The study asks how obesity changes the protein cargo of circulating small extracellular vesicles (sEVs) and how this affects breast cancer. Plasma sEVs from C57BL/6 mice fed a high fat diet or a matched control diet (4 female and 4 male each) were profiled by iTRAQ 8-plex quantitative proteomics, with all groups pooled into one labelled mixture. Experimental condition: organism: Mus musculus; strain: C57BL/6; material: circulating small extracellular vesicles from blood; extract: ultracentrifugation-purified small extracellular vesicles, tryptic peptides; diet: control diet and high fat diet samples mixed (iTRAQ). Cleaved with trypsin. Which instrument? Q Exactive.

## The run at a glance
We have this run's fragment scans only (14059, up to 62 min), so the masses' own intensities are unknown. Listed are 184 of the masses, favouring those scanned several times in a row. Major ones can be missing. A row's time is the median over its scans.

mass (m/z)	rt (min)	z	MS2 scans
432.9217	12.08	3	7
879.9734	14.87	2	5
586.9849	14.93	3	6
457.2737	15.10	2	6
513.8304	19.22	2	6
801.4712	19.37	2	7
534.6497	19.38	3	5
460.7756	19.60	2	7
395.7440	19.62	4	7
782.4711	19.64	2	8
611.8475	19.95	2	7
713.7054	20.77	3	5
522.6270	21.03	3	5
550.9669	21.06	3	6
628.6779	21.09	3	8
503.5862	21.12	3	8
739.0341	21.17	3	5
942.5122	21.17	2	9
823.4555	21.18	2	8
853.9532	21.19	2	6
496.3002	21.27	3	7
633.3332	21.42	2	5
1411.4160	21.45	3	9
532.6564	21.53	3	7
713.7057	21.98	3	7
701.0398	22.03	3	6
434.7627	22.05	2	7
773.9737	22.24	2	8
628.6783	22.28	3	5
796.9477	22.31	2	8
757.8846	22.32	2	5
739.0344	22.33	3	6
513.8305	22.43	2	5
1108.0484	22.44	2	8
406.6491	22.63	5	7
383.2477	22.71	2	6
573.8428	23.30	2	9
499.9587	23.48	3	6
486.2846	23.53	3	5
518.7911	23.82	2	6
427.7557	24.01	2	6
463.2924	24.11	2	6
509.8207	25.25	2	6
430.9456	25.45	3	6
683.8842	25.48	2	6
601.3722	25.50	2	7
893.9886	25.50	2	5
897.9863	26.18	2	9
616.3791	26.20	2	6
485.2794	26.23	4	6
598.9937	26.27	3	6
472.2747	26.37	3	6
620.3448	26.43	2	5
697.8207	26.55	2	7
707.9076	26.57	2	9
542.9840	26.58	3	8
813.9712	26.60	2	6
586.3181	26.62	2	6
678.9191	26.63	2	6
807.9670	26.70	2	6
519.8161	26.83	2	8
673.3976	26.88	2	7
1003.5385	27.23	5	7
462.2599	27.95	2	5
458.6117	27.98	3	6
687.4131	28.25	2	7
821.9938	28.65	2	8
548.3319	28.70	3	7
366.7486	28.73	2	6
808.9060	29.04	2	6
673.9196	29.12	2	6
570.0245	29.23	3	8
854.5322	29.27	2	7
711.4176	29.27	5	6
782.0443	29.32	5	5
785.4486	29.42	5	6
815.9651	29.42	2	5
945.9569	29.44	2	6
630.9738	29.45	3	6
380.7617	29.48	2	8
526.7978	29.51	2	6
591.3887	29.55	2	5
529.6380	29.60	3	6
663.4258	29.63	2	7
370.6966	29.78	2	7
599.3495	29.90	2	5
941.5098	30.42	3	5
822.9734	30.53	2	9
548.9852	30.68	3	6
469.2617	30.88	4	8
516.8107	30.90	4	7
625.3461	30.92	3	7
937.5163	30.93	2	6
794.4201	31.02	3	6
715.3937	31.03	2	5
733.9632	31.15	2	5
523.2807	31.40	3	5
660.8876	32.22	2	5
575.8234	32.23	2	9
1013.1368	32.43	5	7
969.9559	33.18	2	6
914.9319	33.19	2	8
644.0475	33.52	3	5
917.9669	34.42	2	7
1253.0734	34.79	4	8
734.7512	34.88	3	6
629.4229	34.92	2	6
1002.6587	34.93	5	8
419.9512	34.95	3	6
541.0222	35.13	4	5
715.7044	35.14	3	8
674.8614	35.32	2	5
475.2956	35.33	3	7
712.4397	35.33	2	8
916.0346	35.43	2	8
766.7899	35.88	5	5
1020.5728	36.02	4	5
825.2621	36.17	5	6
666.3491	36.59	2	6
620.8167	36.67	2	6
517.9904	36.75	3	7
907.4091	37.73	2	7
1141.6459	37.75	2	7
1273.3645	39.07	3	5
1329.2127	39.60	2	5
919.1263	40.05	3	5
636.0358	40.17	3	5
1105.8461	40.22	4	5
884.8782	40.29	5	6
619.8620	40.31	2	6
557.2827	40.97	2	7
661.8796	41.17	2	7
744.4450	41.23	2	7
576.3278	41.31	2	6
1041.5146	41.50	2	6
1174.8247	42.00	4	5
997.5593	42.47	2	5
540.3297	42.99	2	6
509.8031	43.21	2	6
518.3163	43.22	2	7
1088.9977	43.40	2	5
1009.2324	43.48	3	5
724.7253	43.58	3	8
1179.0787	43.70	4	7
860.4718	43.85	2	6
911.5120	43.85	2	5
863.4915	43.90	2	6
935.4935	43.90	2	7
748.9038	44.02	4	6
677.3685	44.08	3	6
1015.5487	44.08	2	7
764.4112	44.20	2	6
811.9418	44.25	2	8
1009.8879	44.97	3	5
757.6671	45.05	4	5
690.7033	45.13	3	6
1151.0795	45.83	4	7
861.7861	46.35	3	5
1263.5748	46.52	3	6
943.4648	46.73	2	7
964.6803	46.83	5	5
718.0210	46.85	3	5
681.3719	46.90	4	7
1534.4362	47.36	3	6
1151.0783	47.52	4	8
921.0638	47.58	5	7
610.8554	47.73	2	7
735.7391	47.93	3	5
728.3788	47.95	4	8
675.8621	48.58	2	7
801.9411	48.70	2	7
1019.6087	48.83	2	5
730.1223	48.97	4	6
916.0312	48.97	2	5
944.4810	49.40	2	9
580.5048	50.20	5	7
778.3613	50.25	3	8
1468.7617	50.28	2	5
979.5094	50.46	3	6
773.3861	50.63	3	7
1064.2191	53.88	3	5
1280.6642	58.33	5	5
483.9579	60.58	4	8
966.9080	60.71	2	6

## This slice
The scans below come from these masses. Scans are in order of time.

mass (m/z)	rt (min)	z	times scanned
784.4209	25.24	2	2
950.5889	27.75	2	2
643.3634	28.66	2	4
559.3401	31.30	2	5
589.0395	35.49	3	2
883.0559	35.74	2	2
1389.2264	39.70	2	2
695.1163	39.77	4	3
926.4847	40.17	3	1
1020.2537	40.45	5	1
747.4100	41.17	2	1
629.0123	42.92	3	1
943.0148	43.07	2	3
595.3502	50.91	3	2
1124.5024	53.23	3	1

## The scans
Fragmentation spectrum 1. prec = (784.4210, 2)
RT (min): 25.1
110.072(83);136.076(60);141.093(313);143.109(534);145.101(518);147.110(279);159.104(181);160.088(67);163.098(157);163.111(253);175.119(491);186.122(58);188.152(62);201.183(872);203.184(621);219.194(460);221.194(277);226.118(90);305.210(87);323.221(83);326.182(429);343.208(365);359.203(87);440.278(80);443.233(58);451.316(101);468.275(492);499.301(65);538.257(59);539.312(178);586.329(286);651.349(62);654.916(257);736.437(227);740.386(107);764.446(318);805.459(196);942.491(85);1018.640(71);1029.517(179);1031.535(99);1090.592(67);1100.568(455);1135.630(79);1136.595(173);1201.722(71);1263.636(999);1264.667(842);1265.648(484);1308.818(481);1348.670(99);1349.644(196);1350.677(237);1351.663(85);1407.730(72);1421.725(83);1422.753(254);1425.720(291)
Annotated peaks: 136.076 is imm(Y), 175.119 is y1, 305.210 is tag ion, 326.182 is y3-NH3, 343.208 is y3, 440.278 is a1, 468.275 is b1, 499.301 is y5, 539.312 is b2, 586.329 is y6, 740.386 is b4, 942.491 is y9, 1100.568 is y11
Putative peptide: [iTRAQ8plex]-YASNLESGVPAR
Estimated probability: 99%

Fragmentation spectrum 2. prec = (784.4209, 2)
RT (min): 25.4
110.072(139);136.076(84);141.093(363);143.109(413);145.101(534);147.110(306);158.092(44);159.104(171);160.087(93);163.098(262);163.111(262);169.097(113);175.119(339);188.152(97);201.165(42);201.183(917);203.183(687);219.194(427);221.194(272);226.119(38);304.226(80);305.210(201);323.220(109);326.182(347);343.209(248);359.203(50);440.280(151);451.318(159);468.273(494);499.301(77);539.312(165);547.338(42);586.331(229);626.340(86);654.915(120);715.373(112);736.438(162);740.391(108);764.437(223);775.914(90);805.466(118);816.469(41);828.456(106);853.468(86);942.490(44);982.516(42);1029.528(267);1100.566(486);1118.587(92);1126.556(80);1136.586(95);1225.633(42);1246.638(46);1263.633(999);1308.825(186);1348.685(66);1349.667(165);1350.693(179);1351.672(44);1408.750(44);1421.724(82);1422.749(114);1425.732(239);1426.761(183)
Same precursor as scan 1 and at about the same time. Shared peaks include scan 1's b2, b4, y1, y3, y5, y6, y9 and y11.
Annotated peaks: 136.076 is imm(Y), 158.092 is y1-NH3, 175.119 is y1, 305.210 is tag ion, 326.182 is y3-NH3, 343.209 is y3, 440.280 is a1, 468.273 is b1, 499.301 is y5, 539.312 is b2, 586.331 is y6, 626.340 is b3, 715.373 is y7, 740.391 is b4, 775.914 is precursor-NH3 2+, 828.456 is y8, 853.468 is b5, 942.490 is y9, 982.516 is b6, 1029.528 is y10, 1100.566 is y11, 1126.556 is b8, 1225.633 is b9
Putative peptide: [iTRAQ8plex]-YASNLESGVPAR
Estimated probability: 99%

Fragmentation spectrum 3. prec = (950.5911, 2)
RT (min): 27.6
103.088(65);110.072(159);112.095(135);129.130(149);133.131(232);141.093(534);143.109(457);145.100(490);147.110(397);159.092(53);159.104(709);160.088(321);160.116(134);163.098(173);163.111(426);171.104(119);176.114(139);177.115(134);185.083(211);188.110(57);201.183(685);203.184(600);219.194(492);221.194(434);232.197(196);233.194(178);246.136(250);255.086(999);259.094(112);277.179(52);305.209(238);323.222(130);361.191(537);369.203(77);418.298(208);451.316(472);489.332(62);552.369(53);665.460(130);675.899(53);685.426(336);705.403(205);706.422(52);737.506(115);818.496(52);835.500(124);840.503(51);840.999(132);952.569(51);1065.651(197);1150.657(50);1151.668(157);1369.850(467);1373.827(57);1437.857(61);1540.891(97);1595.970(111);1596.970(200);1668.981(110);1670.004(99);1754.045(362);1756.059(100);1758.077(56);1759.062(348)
Annotated peaks: no assignments
Putative peptide: not identified

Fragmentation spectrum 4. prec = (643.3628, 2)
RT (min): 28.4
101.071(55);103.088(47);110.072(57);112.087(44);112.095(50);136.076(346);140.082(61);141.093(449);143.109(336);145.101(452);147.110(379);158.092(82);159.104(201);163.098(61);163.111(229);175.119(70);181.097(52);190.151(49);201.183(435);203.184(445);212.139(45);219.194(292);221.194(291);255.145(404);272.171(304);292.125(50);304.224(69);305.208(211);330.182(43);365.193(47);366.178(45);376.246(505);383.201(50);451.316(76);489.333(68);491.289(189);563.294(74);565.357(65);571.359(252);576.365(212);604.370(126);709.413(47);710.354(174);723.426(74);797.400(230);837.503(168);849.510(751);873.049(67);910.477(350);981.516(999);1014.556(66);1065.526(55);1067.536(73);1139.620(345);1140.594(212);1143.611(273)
Annotated peaks: 101.071 is imm(Q), 112.087 is imm(R-NH3), 136.076 is imm(Y), 158.092 is y1-NH3, 175.119 is y1, 255.145 is y2-NH3, 272.171 is y2, 376.246 is b1, 383.201 is y3-NH3, 489.333 is b2, 563.294 is y4, 576.365 is b3, 710.354 is y5, 723.426 is b4, 797.400 is y6, 910.477 is y7, 1014.556 is b6
Putative peptide: [iTRAQ8plex]-ALSFYQPR
Estimated probability: 99%

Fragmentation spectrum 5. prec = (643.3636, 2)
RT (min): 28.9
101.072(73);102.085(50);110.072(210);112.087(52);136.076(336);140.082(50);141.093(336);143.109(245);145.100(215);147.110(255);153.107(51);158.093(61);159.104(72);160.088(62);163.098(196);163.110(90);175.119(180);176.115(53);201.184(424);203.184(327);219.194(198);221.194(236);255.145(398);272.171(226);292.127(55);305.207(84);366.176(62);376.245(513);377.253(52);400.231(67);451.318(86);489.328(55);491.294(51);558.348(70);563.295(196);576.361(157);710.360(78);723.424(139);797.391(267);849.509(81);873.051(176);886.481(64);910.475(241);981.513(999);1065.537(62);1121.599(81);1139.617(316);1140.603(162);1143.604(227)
The same precursor as scan 4. Recurring here: that scan's b3, b4, y1, y2, y4, y5, y6 and y7.
Annotated peaks: 101.072 is imm(Q), 112.087 is imm(R-NH3), 136.076 is imm(Y), 158.093 is y1-NH3, 175.119 is y1, 255.145 is y2-NH3, 272.171 is y2, 376.245 is b1, 400.231 is y3, 489.328 is b2, 558.348 is b3-H2O, 563.295 is y4, 576.361 is b3, 710.360 is y5, 723.424 is b4, 797.391 is y6, 886.481 is b5, 910.475 is y7
Putative peptide: [iTRAQ8plex]-ALSFYQPR
Estimated probability: 99%

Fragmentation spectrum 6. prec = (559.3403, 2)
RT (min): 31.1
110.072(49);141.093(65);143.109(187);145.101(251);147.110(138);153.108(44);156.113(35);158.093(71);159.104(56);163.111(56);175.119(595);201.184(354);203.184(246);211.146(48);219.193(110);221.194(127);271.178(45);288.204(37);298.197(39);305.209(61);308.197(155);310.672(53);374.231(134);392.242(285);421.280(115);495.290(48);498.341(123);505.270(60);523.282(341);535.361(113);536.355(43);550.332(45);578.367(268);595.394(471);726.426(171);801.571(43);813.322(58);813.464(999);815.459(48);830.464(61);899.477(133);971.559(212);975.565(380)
Annotated peaks: 158.093 is y1-NH3, 175.119 is y1, 271.178 is y2-NH3, 288.204 is y2, 298.197 is y5 2+, 305.209 is tag ion, 308.197 is int(PPI), 392.242 is b1, 421.280 is int(PPIL), 495.290 is a2, 498.341 is y4, 505.270 is b2-H2O, 523.282 is b2, 550.332 is precursor-H2O 2+, 578.367 is y5-NH3, 595.394 is y5, 726.426 is y6, 830.464 is b5
Putative peptide: [iTRAQ8plex]-SMPPILR
Estimated probability: 98%

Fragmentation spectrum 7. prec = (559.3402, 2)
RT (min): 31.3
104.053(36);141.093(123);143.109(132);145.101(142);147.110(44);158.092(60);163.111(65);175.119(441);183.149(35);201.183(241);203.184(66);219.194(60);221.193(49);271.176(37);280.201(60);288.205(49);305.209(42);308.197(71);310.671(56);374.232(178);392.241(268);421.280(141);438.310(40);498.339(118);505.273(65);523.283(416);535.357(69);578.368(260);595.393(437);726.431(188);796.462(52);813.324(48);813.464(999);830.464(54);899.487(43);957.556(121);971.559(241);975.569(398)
Same precursor as scan 6 and at about the same time. Recurring here: scan 6's b1, b2, b5, y1, y2, y4, y5 and y6.
Annotated peaks: 104.053 is imm(M), 158.092 is y1-NH3, 175.119 is y1, 271.176 is y2-NH3, 288.205 is y2, 305.209 is tag ion, 308.197 is int(PPI), 392.241 is b1, 421.280 is int(PPIL), 498.339 is y4, 505.273 is b2-H2O, 523.283 is b2, 578.368 is y5-NH3, 595.393 is y5, 726.431 is y6, 830.464 is b5
Putative peptide: [iTRAQ8plex]-SMPPILR
Estimated probability: 99%

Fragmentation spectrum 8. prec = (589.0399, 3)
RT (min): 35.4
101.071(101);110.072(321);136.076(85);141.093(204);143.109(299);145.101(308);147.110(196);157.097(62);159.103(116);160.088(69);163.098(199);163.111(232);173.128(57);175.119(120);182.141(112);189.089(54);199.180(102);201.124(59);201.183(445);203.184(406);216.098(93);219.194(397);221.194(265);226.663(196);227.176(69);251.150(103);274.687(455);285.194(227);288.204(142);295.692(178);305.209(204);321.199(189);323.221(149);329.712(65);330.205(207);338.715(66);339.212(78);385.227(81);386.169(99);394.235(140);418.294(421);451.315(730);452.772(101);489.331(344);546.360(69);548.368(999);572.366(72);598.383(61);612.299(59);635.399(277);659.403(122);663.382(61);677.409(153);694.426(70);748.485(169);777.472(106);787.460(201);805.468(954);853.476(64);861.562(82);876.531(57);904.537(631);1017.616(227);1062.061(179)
Annotated peaks: 101.071 is imm(Q), 173.128 is int(LS-CO), 199.180 is int(LL-CO), 201.124 is int(LS), 216.098 is int(SQ), 227.176 is int(LL), 274.687 is y2 2+, 305.209 is tag ion, 418.294 is b1, 451.315 is y1, 489.331 is b2, 548.368 is y2, 572.366 is b3-H2O, 635.399 is y3, 659.403 is b4-H2O, 677.409 is b4, 748.485 is y4, 777.472 is a5, 787.460 is b5-H2O, 805.468 is b5, 861.562 is y5, 904.537 is b6, 1017.616 is b7
Putative peptide: [iTRAQ8plex]-LATSQVLLSPK[iTRAQ8plex]
Estimated probability: 99%

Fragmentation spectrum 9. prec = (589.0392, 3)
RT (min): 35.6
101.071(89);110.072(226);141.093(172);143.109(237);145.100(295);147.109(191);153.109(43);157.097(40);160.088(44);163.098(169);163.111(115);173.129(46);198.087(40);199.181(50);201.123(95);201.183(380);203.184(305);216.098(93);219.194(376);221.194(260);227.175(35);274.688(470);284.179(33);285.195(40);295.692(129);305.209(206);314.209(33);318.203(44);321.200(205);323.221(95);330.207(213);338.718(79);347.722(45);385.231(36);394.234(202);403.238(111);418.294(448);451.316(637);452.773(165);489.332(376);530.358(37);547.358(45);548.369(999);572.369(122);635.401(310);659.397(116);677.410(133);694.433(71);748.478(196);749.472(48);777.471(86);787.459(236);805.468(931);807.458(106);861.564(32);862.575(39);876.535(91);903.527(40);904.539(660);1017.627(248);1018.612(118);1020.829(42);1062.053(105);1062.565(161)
Same precursor as scan 8 and at about the same time. Recurring here: that scan's b6, b7, y1, y2, y2 2+, y3, y4 and y5.
Annotated peaks: 101.071 is imm(Q), 173.129 is int(LS-CO), 198.087 is int(SQ-H2O), 199.181 is int(LL-CO), 201.123 is int(LS), 216.098 is int(SQ), 227.175 is int(LL), 274.688 is y2 2+, 305.209 is tag ion, 314.209 is int(LLS), 318.203 is y3 2+, 418.294 is b1, 451.316 is y1, 489.332 is b2, 530.358 is y2-H2O, 548.369 is y2, 572.369 is b3-H2O, 635.401 is y3, 659.397 is b4-H2O, 677.410 is b4, 748.478 is y4, 777.471 is a5, 787.459 is b5-H2O, 805.468 is b5, 861.564 is y5, 904.539 is b6, 1017.627 is b7
Putative peptide: [iTRAQ8plex]-LATSQVLLSPK[iTRAQ8plex]
Estimated probability: 99%

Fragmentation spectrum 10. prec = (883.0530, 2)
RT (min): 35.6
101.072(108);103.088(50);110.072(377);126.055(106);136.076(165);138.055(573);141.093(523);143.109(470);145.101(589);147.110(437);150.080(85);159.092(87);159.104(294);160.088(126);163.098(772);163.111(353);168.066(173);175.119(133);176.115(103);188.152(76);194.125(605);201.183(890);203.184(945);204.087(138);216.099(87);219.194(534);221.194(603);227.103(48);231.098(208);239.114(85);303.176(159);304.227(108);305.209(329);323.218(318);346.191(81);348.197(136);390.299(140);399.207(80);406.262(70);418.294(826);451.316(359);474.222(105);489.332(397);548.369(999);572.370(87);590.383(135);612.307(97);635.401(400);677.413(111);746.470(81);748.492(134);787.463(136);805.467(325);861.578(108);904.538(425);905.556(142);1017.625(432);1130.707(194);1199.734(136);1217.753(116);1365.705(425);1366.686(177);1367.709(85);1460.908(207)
Same neutral mass as scan 9, at another charge and at about the same time. Recurring here: that scan's b5, b6, b7, y1, y2, y3, y4 and y5.
Annotated peaks: 101.072 is imm(Q), 305.209 is tag ion, 390.299 is a1, 418.294 is b1, 451.316 is y1, 489.332 is b2, 548.369 is y2, 572.370 is b3-H2O, 590.383 is b3, 635.401 is y3, 677.413 is b4, 748.492 is y4, 787.463 is b5-H2O, 805.467 is b5, 861.578 is y5, 904.538 is b6, 1017.625 is b7, 1130.707 is b8, 1199.734 is b9-H2O, 1217.753 is b9
Putative peptide: [iTRAQ8plex]-LATSQVLLSPK[iTRAQ8plex]
Estimated probability: 99%

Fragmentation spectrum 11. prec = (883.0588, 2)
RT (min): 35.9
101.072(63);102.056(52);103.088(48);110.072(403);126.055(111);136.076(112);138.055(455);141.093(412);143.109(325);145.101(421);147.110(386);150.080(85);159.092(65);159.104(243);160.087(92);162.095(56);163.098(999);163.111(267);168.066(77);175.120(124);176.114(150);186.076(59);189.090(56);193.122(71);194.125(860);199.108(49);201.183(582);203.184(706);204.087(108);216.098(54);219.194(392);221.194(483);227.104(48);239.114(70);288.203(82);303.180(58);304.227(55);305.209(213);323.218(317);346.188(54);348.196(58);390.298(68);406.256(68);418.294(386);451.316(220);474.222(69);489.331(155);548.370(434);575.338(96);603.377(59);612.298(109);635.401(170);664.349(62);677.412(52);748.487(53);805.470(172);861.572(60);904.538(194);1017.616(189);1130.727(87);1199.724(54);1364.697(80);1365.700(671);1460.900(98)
Same neutral mass as scan 8, at another charge and at about the same time. Shared peaks include scan 8's b5, b6, b7, y1, y2, y3, y4 and y5.
Annotated peaks: 101.072 is imm(Q), 390.298 is a1, 418.294 is b1, 451.316 is y1, 489.331 is b2, 548.370 is y2, 635.401 is y3, 677.412 is b4, 748.487 is y4, 805.470 is b5, 861.572 is y5, 904.538 is b6, 1017.616 is b7, 1199.724 is b9-H2O
Putative peptide: [iTRAQ8plex]-LATSQVLLSPK[iTRAQ8plex]
Estimated probability: 99%

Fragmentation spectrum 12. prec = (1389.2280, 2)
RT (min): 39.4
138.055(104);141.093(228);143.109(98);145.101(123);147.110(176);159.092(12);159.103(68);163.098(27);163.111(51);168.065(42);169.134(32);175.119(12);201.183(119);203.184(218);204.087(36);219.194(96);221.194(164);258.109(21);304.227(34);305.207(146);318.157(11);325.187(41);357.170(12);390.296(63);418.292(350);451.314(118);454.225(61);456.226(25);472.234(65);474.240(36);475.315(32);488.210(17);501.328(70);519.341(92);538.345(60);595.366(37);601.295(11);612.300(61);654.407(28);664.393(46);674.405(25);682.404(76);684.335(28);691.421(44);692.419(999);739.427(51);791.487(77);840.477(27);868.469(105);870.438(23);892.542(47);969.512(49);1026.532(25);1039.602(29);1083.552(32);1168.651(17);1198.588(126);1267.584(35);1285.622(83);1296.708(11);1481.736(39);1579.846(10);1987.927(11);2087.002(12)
Annotated peaks: 258.109 is int(QE), 325.187 is int(PVQ), 390.296 is a1, 418.292 is b1, 451.314 is y1, 454.225 is int(PVQE), 501.328 is b2-H2O, 519.341 is b2, 538.345 is y2, 595.366 is y3, 601.295 is int(PVQEF), 654.407 is a3, 664.393 is b3-H2O, 674.405 is y4-H2O, 682.404 is b3, 692.419 is y4, 739.427 is b4, 791.487 is y5, 840.477 is a5, 868.469 is b5, 892.542 is y6, 969.512 is b6, 1026.532 is b7, 1039.602 is y7, 1083.552 is b8, 1168.651 is y8, 1198.588 is b9, 1267.584 is b10-H2O, 1285.622 is b10, 1296.708 is y9, 1481.736 is b12, 1579.846 is y12
Putative peptide: [iTRAQ8plex]-ITYGETGGN[Deamidated]SPVQEFTVPGSK[iTRAQ8plex]
Estimated probability: 99%

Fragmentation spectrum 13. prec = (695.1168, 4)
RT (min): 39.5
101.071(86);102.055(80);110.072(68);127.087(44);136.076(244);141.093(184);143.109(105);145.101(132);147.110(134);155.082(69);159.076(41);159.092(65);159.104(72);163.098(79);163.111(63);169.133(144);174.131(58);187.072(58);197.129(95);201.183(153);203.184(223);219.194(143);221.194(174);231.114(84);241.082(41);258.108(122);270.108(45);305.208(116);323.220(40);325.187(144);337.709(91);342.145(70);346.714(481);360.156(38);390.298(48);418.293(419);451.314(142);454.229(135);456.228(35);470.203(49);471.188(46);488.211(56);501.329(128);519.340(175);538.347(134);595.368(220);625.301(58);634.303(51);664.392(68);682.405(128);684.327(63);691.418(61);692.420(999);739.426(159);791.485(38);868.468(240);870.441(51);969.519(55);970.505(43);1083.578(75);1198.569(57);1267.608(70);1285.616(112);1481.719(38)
The same neutral mass as scan 12, in a different charge state and at about the same time. Shared peaks include that scan's b9, b10, b12, y1, y2, y3, y4 and y5.
Annotated peaks: 101.071 is imm(Q), 102.055 is imm(E), 127.087 is int(PG-CO), 136.076 is imm(Y), 155.082 is int(PG), 159.076 is int(TG), 169.133 is int(PV-CO), 187.072 is int(GE), 197.129 is int(PV), 258.108 is int(QE), 325.187 is int(PVQ), 337.709 is y4-H2O 2+, 346.714 is y4 2+, 390.298 is a1, 418.293 is b1, 451.314 is y1, 454.229 is int(PVQE), 501.329 is b2-H2O, 519.340 is b2, 538.347 is y2, 595.368 is y3, 664.392 is b3-H2O, 682.405 is b3, 692.420 is y4, 739.426 is b4, 791.485 is y5, 868.468 is b5, 969.519 is b6, 1198.569 is b9, 1267.608 is b10-H2O, 1285.616 is b10, 1481.719 is b12
Putative peptide: [iTRAQ8plex]-ITYGETGGN[Deamidated]SPVQEFTVPGSK[iTRAQ8plex]
Estimated probability: 95%

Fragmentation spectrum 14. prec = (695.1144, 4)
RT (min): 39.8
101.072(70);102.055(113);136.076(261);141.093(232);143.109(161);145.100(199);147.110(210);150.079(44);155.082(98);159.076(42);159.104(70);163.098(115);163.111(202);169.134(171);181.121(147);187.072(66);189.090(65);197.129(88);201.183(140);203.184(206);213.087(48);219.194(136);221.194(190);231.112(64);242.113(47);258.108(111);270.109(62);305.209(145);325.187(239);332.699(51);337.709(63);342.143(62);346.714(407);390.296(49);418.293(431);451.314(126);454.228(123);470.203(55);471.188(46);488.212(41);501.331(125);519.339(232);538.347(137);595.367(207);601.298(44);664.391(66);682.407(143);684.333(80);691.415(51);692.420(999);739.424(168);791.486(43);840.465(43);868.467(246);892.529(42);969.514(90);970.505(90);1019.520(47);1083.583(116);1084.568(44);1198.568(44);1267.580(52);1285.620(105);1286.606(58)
Same precursor as scan 13 and at about the same time. Recurring here: that scan's b6, b10, y1, y2, y3, y4, y4 2+ and y5.
Annotated peaks: 101.072 is imm(Q), 102.055 is imm(E), 136.076 is imm(Y), 155.082 is int(PG), 159.076 is int(TG), 169.134 is int(PV-CO), 187.072 is int(GE), 197.129 is int(PV), 242.113 is int(PGS), 258.108 is int(QE), 305.209 is tag ion, 325.187 is int(PVQ), 337.709 is y4-H2O 2+, 346.714 is y4 2+, 390.296 is a1, 418.293 is b1, 451.314 is y1, 454.228 is int(PVQE), 501.331 is b2-H2O, 519.339 is b2, 538.347 is y2, 595.367 is y3, 601.298 is int(PVQEF), 664.391 is b3-H2O, 682.407 is b3, 692.420 is y4, 739.424 is b4, 791.486 is y5, 868.467 is b5, 892.529 is y6, 969.514 is b6, 1285.620 is b10
Putative peptide: [iTRAQ8plex]-ITYGETGGN[Deamidated]SPVQEFTVPGSK[iTRAQ8plex]
Estimated probability: 95%

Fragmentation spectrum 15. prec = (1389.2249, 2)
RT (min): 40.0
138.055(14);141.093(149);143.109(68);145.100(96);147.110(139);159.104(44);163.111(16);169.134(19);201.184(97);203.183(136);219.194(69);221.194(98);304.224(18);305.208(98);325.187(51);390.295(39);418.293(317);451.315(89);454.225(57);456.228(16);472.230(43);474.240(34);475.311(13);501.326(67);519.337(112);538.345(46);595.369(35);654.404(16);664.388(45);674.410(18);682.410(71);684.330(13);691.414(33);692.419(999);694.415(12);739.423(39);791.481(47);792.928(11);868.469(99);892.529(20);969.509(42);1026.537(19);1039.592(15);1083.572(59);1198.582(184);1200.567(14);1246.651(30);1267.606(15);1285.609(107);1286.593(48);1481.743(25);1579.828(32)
Same neutral mass as scan 13, in a different charge state and at about the same time. Shared peaks include scan 13's b9, b10, b12, y1, y2, y3, y4 and y5.
Annotated peaks: 305.208 is tag ion, 325.187 is int(PVQ), 390.295 is a1, 418.293 is b1, 451.315 is y1, 454.225 is int(PVQE), 501.326 is b2-H2O, 519.337 is b2, 538.345 is y2, 595.369 is y3, 654.404 is a3, 664.388 is b3-H2O, 674.410 is y4-H2O, 682.410 is b3, 692.419 is y4, 739.423 is b4, 791.481 is y5, 868.469 is b5, 892.529 is y6, 969.509 is b6, 1026.537 is b7, 1039.592 is y7, 1083.572 is b8, 1198.582 is b9, 1267.606 is b10-H2O, 1285.609 is b10, 1481.743 is b12, 1579.828 is y12
Putative peptide: [iTRAQ8plex]-ITYGETGGN[Deamidated]SPVQEFTVPGSK[iTRAQ8plex]
Estimated probability: 99%

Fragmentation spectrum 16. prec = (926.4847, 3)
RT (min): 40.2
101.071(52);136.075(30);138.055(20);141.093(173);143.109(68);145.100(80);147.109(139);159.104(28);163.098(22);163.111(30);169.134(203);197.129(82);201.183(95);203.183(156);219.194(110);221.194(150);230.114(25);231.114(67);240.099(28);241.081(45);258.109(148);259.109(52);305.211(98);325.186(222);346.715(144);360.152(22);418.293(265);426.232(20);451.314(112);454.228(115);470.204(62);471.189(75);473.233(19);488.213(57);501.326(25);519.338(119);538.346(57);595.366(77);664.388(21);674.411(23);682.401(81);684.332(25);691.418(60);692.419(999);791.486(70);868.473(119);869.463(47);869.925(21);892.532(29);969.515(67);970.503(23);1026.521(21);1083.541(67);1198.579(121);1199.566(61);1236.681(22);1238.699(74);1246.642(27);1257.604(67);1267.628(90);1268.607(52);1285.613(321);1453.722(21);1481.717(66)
Same neutral mass as scan 15, at another charge and at about the same time. The peaks in common include scan 15's b10, b12, y1, y2, y3, y4, y5 and y6.
Annotated peaks: 101.071 is imm(Q), 136.075 is imm(Y), 169.134 is int(PV-CO), 197.129 is int(PV), 258.109 is int(QE), 305.211 is tag ion, 325.186 is int(PVQ), 346.715 is y4 2+, 418.293 is b1, 451.314 is y1, 454.228 is int(PVQE), 501.326 is b2-H2O, 519.338 is b2, 538.346 is y2, 595.366 is y3, 664.388 is b3-H2O, 674.411 is y4-H2O, 682.401 is b3, 692.419 is y4, 791.486 is y5, 868.473 is b5, 892.532 is y6, 969.515 is b6, 1026.521 is b7, 1198.579 is b9, 1285.613 is b10, 1481.717 is b12
Putative peptide: [iTRAQ8plex]-ITYGETGGN[Deamidated]SPVQEFTVPGSK[iTRAQ8plex]
Estimated probability: 99%

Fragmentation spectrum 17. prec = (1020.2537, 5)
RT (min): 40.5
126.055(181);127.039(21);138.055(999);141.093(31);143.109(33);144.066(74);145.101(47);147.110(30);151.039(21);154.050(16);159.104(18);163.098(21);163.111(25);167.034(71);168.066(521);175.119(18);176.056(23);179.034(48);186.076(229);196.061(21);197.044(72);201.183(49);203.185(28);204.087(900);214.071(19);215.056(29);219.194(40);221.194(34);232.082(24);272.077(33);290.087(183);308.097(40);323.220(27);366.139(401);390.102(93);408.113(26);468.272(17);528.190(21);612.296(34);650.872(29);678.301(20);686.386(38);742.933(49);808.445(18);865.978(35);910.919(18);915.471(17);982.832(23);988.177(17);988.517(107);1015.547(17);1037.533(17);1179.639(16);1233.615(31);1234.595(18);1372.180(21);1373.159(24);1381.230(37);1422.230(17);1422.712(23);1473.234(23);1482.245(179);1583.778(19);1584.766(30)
Annotated peaks: no assignments
Putative peptide: unidentified

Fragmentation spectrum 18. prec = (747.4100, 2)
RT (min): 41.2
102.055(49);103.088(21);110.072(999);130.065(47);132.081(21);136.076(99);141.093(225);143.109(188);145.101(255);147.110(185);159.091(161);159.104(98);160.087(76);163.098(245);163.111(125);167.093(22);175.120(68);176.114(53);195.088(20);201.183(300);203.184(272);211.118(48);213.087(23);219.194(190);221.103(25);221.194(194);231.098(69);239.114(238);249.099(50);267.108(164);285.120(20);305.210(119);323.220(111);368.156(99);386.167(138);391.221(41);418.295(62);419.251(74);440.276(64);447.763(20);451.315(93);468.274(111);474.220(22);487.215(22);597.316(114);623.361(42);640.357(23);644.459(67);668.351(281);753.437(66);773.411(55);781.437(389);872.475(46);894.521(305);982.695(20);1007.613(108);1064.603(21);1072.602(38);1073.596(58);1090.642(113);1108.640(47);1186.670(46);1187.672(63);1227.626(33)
Annotated peaks: 102.055 is y1-H2O, 110.072 is imm(H), 136.076 is imm(Y), 211.118 is int(TH-CO), 221.103 is int(TH-H2O), 231.098 is y2-H2O, 239.114 is int(TH), 249.099 is int(HE-H2O), 267.108 is int(HE), 305.210 is tag ion, 368.156 is y3-H2O, 386.167 is y3, 440.276 is a1, 468.274 is b1, 487.215 is y4, 597.316 is b2, 623.361 is b8 2+, 640.357 is a3, 668.351 is b3, 781.437 is b4, 894.521 is b5, 1007.613 is b6, 1090.642 is b7-H2O, 1108.640 is b7
Putative peptide: [iTRAQ8plex]-YEALLLTHET
Estimated probability: 99%

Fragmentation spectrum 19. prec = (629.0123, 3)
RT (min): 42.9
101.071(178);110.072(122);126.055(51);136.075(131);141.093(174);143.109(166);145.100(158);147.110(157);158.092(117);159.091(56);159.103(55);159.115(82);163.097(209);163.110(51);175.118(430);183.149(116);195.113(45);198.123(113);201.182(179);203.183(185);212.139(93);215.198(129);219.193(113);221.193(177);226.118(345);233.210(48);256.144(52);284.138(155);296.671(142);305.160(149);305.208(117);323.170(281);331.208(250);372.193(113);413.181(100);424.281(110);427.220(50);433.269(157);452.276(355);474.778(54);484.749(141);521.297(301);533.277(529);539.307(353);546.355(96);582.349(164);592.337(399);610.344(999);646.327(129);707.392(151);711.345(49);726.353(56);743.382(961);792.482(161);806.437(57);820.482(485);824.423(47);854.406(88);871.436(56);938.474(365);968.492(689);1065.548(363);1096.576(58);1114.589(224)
Annotated peaks: 101.071 is imm(Q), 158.092 is y1-NH3, 159.091 is imm(W), 175.118 is y1, 195.113 is int(PP), 198.123 is int(PQ-CO), 226.118 is int(PQ), 256.144 is int(PW-CO), 284.138 is int(PW), 323.170 is int(PPQ), 331.208 is y3, 372.193 is y6 2+, 413.181 is int(PWE), 424.281 is a1, 427.220 is y7-H2O 2+, 452.276 is b1, 484.749 is y8 2+, 521.297 is b2-H2O, 533.277 is y9 2+, 539.307 is b2, 582.349 is a3, 592.337 is b3-H2O, 610.344 is b3, 646.327 is y5, 707.392 is b4, 726.353 is y6-NH3, 743.382 is y6, 792.482 is a5, 820.482 is b5, 854.406 is y7-NH3, 871.436 is y7, 968.492 is y8, 1065.548 is y9
Putative peptide: [iTRAQ8plex]-FSAPLPPQPWEGVR
Estimated probability: 99%

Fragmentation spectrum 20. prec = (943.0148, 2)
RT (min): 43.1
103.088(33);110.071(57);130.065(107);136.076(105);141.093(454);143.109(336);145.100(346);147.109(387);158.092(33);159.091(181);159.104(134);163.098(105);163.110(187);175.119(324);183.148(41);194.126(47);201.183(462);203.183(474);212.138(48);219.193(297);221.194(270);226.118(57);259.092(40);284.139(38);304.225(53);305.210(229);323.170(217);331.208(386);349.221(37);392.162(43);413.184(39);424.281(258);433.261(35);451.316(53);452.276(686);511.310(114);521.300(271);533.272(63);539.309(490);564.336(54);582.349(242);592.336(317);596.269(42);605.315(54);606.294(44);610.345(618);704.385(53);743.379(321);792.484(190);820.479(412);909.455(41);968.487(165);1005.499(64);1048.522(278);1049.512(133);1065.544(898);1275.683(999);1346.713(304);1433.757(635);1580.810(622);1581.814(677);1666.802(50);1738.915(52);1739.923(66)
Same neutral mass as scan 19, at another charge and at about the same time. The peaks in common include scan 19's b3, b5, y1, y3, y6, y8, y9 and y9 2+.
Annotated peaks: 158.092 is y1-NH3, 159.091 is imm(W), 175.119 is y1, 226.118 is int(PQ), 284.139 is int(PW), 305.210 is tag ion, 323.170 is int(PPQ), 331.208 is y3, 424.281 is a1, 452.276 is b1, 511.310 is a2, 521.300 is b2-H2O, 533.272 is y9 2+, 539.309 is b2, 582.349 is a3, 592.336 is b3-H2O, 610.345 is b3, 743.379 is y6, 792.484 is a5, 820.479 is b5, 968.487 is y8, 1048.522 is y9-NH3, 1065.544 is y9, 1275.683 is y11, 1346.713 is y12, 1433.757 is y13
Putative peptide: [iTRAQ8plex]-FSAPLPPQPWEGVR
Estimated probability: 99%

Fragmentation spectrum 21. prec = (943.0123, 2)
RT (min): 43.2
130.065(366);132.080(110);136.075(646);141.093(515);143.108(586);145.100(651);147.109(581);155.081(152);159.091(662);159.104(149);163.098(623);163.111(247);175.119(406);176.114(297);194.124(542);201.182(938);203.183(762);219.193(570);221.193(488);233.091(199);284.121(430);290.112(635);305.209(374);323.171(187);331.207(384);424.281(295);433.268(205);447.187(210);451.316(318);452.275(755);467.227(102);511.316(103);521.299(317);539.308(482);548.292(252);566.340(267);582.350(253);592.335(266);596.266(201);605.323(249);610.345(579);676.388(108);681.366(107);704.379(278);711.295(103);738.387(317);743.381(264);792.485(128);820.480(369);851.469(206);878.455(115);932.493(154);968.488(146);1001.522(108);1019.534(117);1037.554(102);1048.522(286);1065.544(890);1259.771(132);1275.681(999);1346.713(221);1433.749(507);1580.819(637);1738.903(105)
Same precursor as scan 20 and at about the same time. Recurring here: scan 20's y1, y3, y6, y8, y9, y11, y12 and y13.
Annotated peaks: 159.091 is imm(W), 175.119 is y1, 305.209 is tag ion, 323.171 is int(PPQ), 331.207 is y3, 424.281 is a1, 452.275 is b1, 511.316 is a2, 521.299 is b2-H2O, 539.308 is b2, 582.350 is a3, 592.335 is b3-H2O, 610.345 is b3, 743.381 is y6, 792.485 is a5, 820.480 is b5, 968.488 is y8, 1048.522 is y9-NH3, 1065.544 is y9, 1275.681 is y11, 1346.713 is y12, 1433.749 is y13
Putative peptide: [iTRAQ8plex]-FSAPLPPQPWEGVR
Estimated probability: 99%

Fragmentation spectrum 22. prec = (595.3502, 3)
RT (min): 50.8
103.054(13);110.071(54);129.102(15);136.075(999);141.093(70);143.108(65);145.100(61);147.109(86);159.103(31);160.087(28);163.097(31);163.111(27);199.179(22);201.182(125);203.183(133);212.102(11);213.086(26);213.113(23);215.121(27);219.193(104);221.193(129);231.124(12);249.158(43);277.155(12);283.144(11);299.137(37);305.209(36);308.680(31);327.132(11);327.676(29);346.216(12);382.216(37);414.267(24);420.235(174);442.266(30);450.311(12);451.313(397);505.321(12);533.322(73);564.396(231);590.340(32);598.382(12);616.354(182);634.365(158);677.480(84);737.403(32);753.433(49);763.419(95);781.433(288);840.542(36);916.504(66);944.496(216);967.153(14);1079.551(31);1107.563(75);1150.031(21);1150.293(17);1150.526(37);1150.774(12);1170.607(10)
Annotated peaks: 136.075 is imm(Y), 249.158 is int(YL-CO), 277.155 is int(YL), 299.137 is int(YY-CO), 305.209 is tag ion, 327.132 is int(YY), 420.235 is b1, 451.313 is y1, 505.321 is a2, 533.322 is b2, 564.396 is y2, 616.354 is b3-H2O, 634.365 is b3, 677.480 is y3, 753.433 is a4, 763.419 is b4-H2O, 781.433 is b4, 840.542 is y4, 916.504 is a5, 944.496 is b5, 1107.563 is b6
Putative peptide: [iTRAQ8plex]-DLTFYYLIK[iTRAQ8plex]
Estimated probability: 99%

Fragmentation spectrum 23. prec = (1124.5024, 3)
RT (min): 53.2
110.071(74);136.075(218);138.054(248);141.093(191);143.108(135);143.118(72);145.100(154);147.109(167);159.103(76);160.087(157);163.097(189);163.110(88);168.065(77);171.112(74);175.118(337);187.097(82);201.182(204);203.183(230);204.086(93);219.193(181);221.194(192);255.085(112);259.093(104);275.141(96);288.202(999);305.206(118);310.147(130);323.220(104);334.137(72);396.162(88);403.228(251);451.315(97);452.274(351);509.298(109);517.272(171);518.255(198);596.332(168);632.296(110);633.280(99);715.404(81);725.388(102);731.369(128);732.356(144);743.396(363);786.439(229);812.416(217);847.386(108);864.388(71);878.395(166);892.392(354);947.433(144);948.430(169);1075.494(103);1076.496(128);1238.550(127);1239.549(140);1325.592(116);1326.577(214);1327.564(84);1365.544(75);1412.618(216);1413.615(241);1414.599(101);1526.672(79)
Annotated peaks: 136.075 is imm(Y), 143.118 is int(GI-CO), 171.112 is int(GI), 175.118 is y1, 288.202 is y2, 334.137 is int(ADF), 403.228 is y3, 452.274 is b1, 509.298 is b2, 517.272 is y4, 596.332 is b3, 632.296 is y5, 715.404 is a4, 725.388 is b4-H2O, 731.369 is y6, 743.396 is b4, 892.392 is b5, 947.433 is y8, 948.430 is y8 M+1, 1075.494 is y9, 1076.496 is y9 M+1, 1238.550 is y10, 1239.549 is y10 M+1, 1325.592 is y11, 1412.618 is y12, 1413.615 is y12 M+1
Putative peptide: [+304.2054]-FGSFC[+45.9877]PTTC[+45.9877]GIADFLSSYQTDVDNDLR with an M+3 precursor
Estimated probability: 85%
Competing matches: other [15%]

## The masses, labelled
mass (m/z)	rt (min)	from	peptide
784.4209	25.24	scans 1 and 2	[iTRAQ8plex]-YASNLESGVPAR
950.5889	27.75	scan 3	unknown
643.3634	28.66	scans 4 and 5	[iTRAQ8plex]-ALSFYQPR
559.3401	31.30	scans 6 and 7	[iTRAQ8plex]-SMPPILR
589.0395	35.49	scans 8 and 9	[iTRAQ8plex]-LATSQVLLSPK[iTRAQ8plex]
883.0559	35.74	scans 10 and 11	[iTRAQ8plex]-LATSQVLLSPK[iTRAQ8plex]
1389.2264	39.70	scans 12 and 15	[iTRAQ8plex]-ITYGETGGN[Deamidated]SPVQEFTVPGSK[iTRAQ8plex]
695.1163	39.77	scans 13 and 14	[iTRAQ8plex]-ITYGETGGN[Deamidated]SPVQEFTVPGSK[iTRAQ8plex]
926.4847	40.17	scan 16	[iTRAQ8plex]-ITYGETGGN[Deamidated]SPVQEFTVPGSK[iTRAQ8plex]
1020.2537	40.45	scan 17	unknown
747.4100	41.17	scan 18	[iTRAQ8plex]-YEALLLTHET
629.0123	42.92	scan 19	[iTRAQ8plex]-FSAPLPPQPWEGVR
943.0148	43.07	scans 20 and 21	[iTRAQ8plex]-FSAPLPPQPWEGVR
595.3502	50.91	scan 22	[iTRAQ8plex]-DLTFYYLIK[iTRAQ8plex]
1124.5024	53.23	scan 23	[+304.2054]-FGSFC[+45.9877]PTTC[+45.9877]GIADFLSSYQTDVDNDLR with an M+3 precursor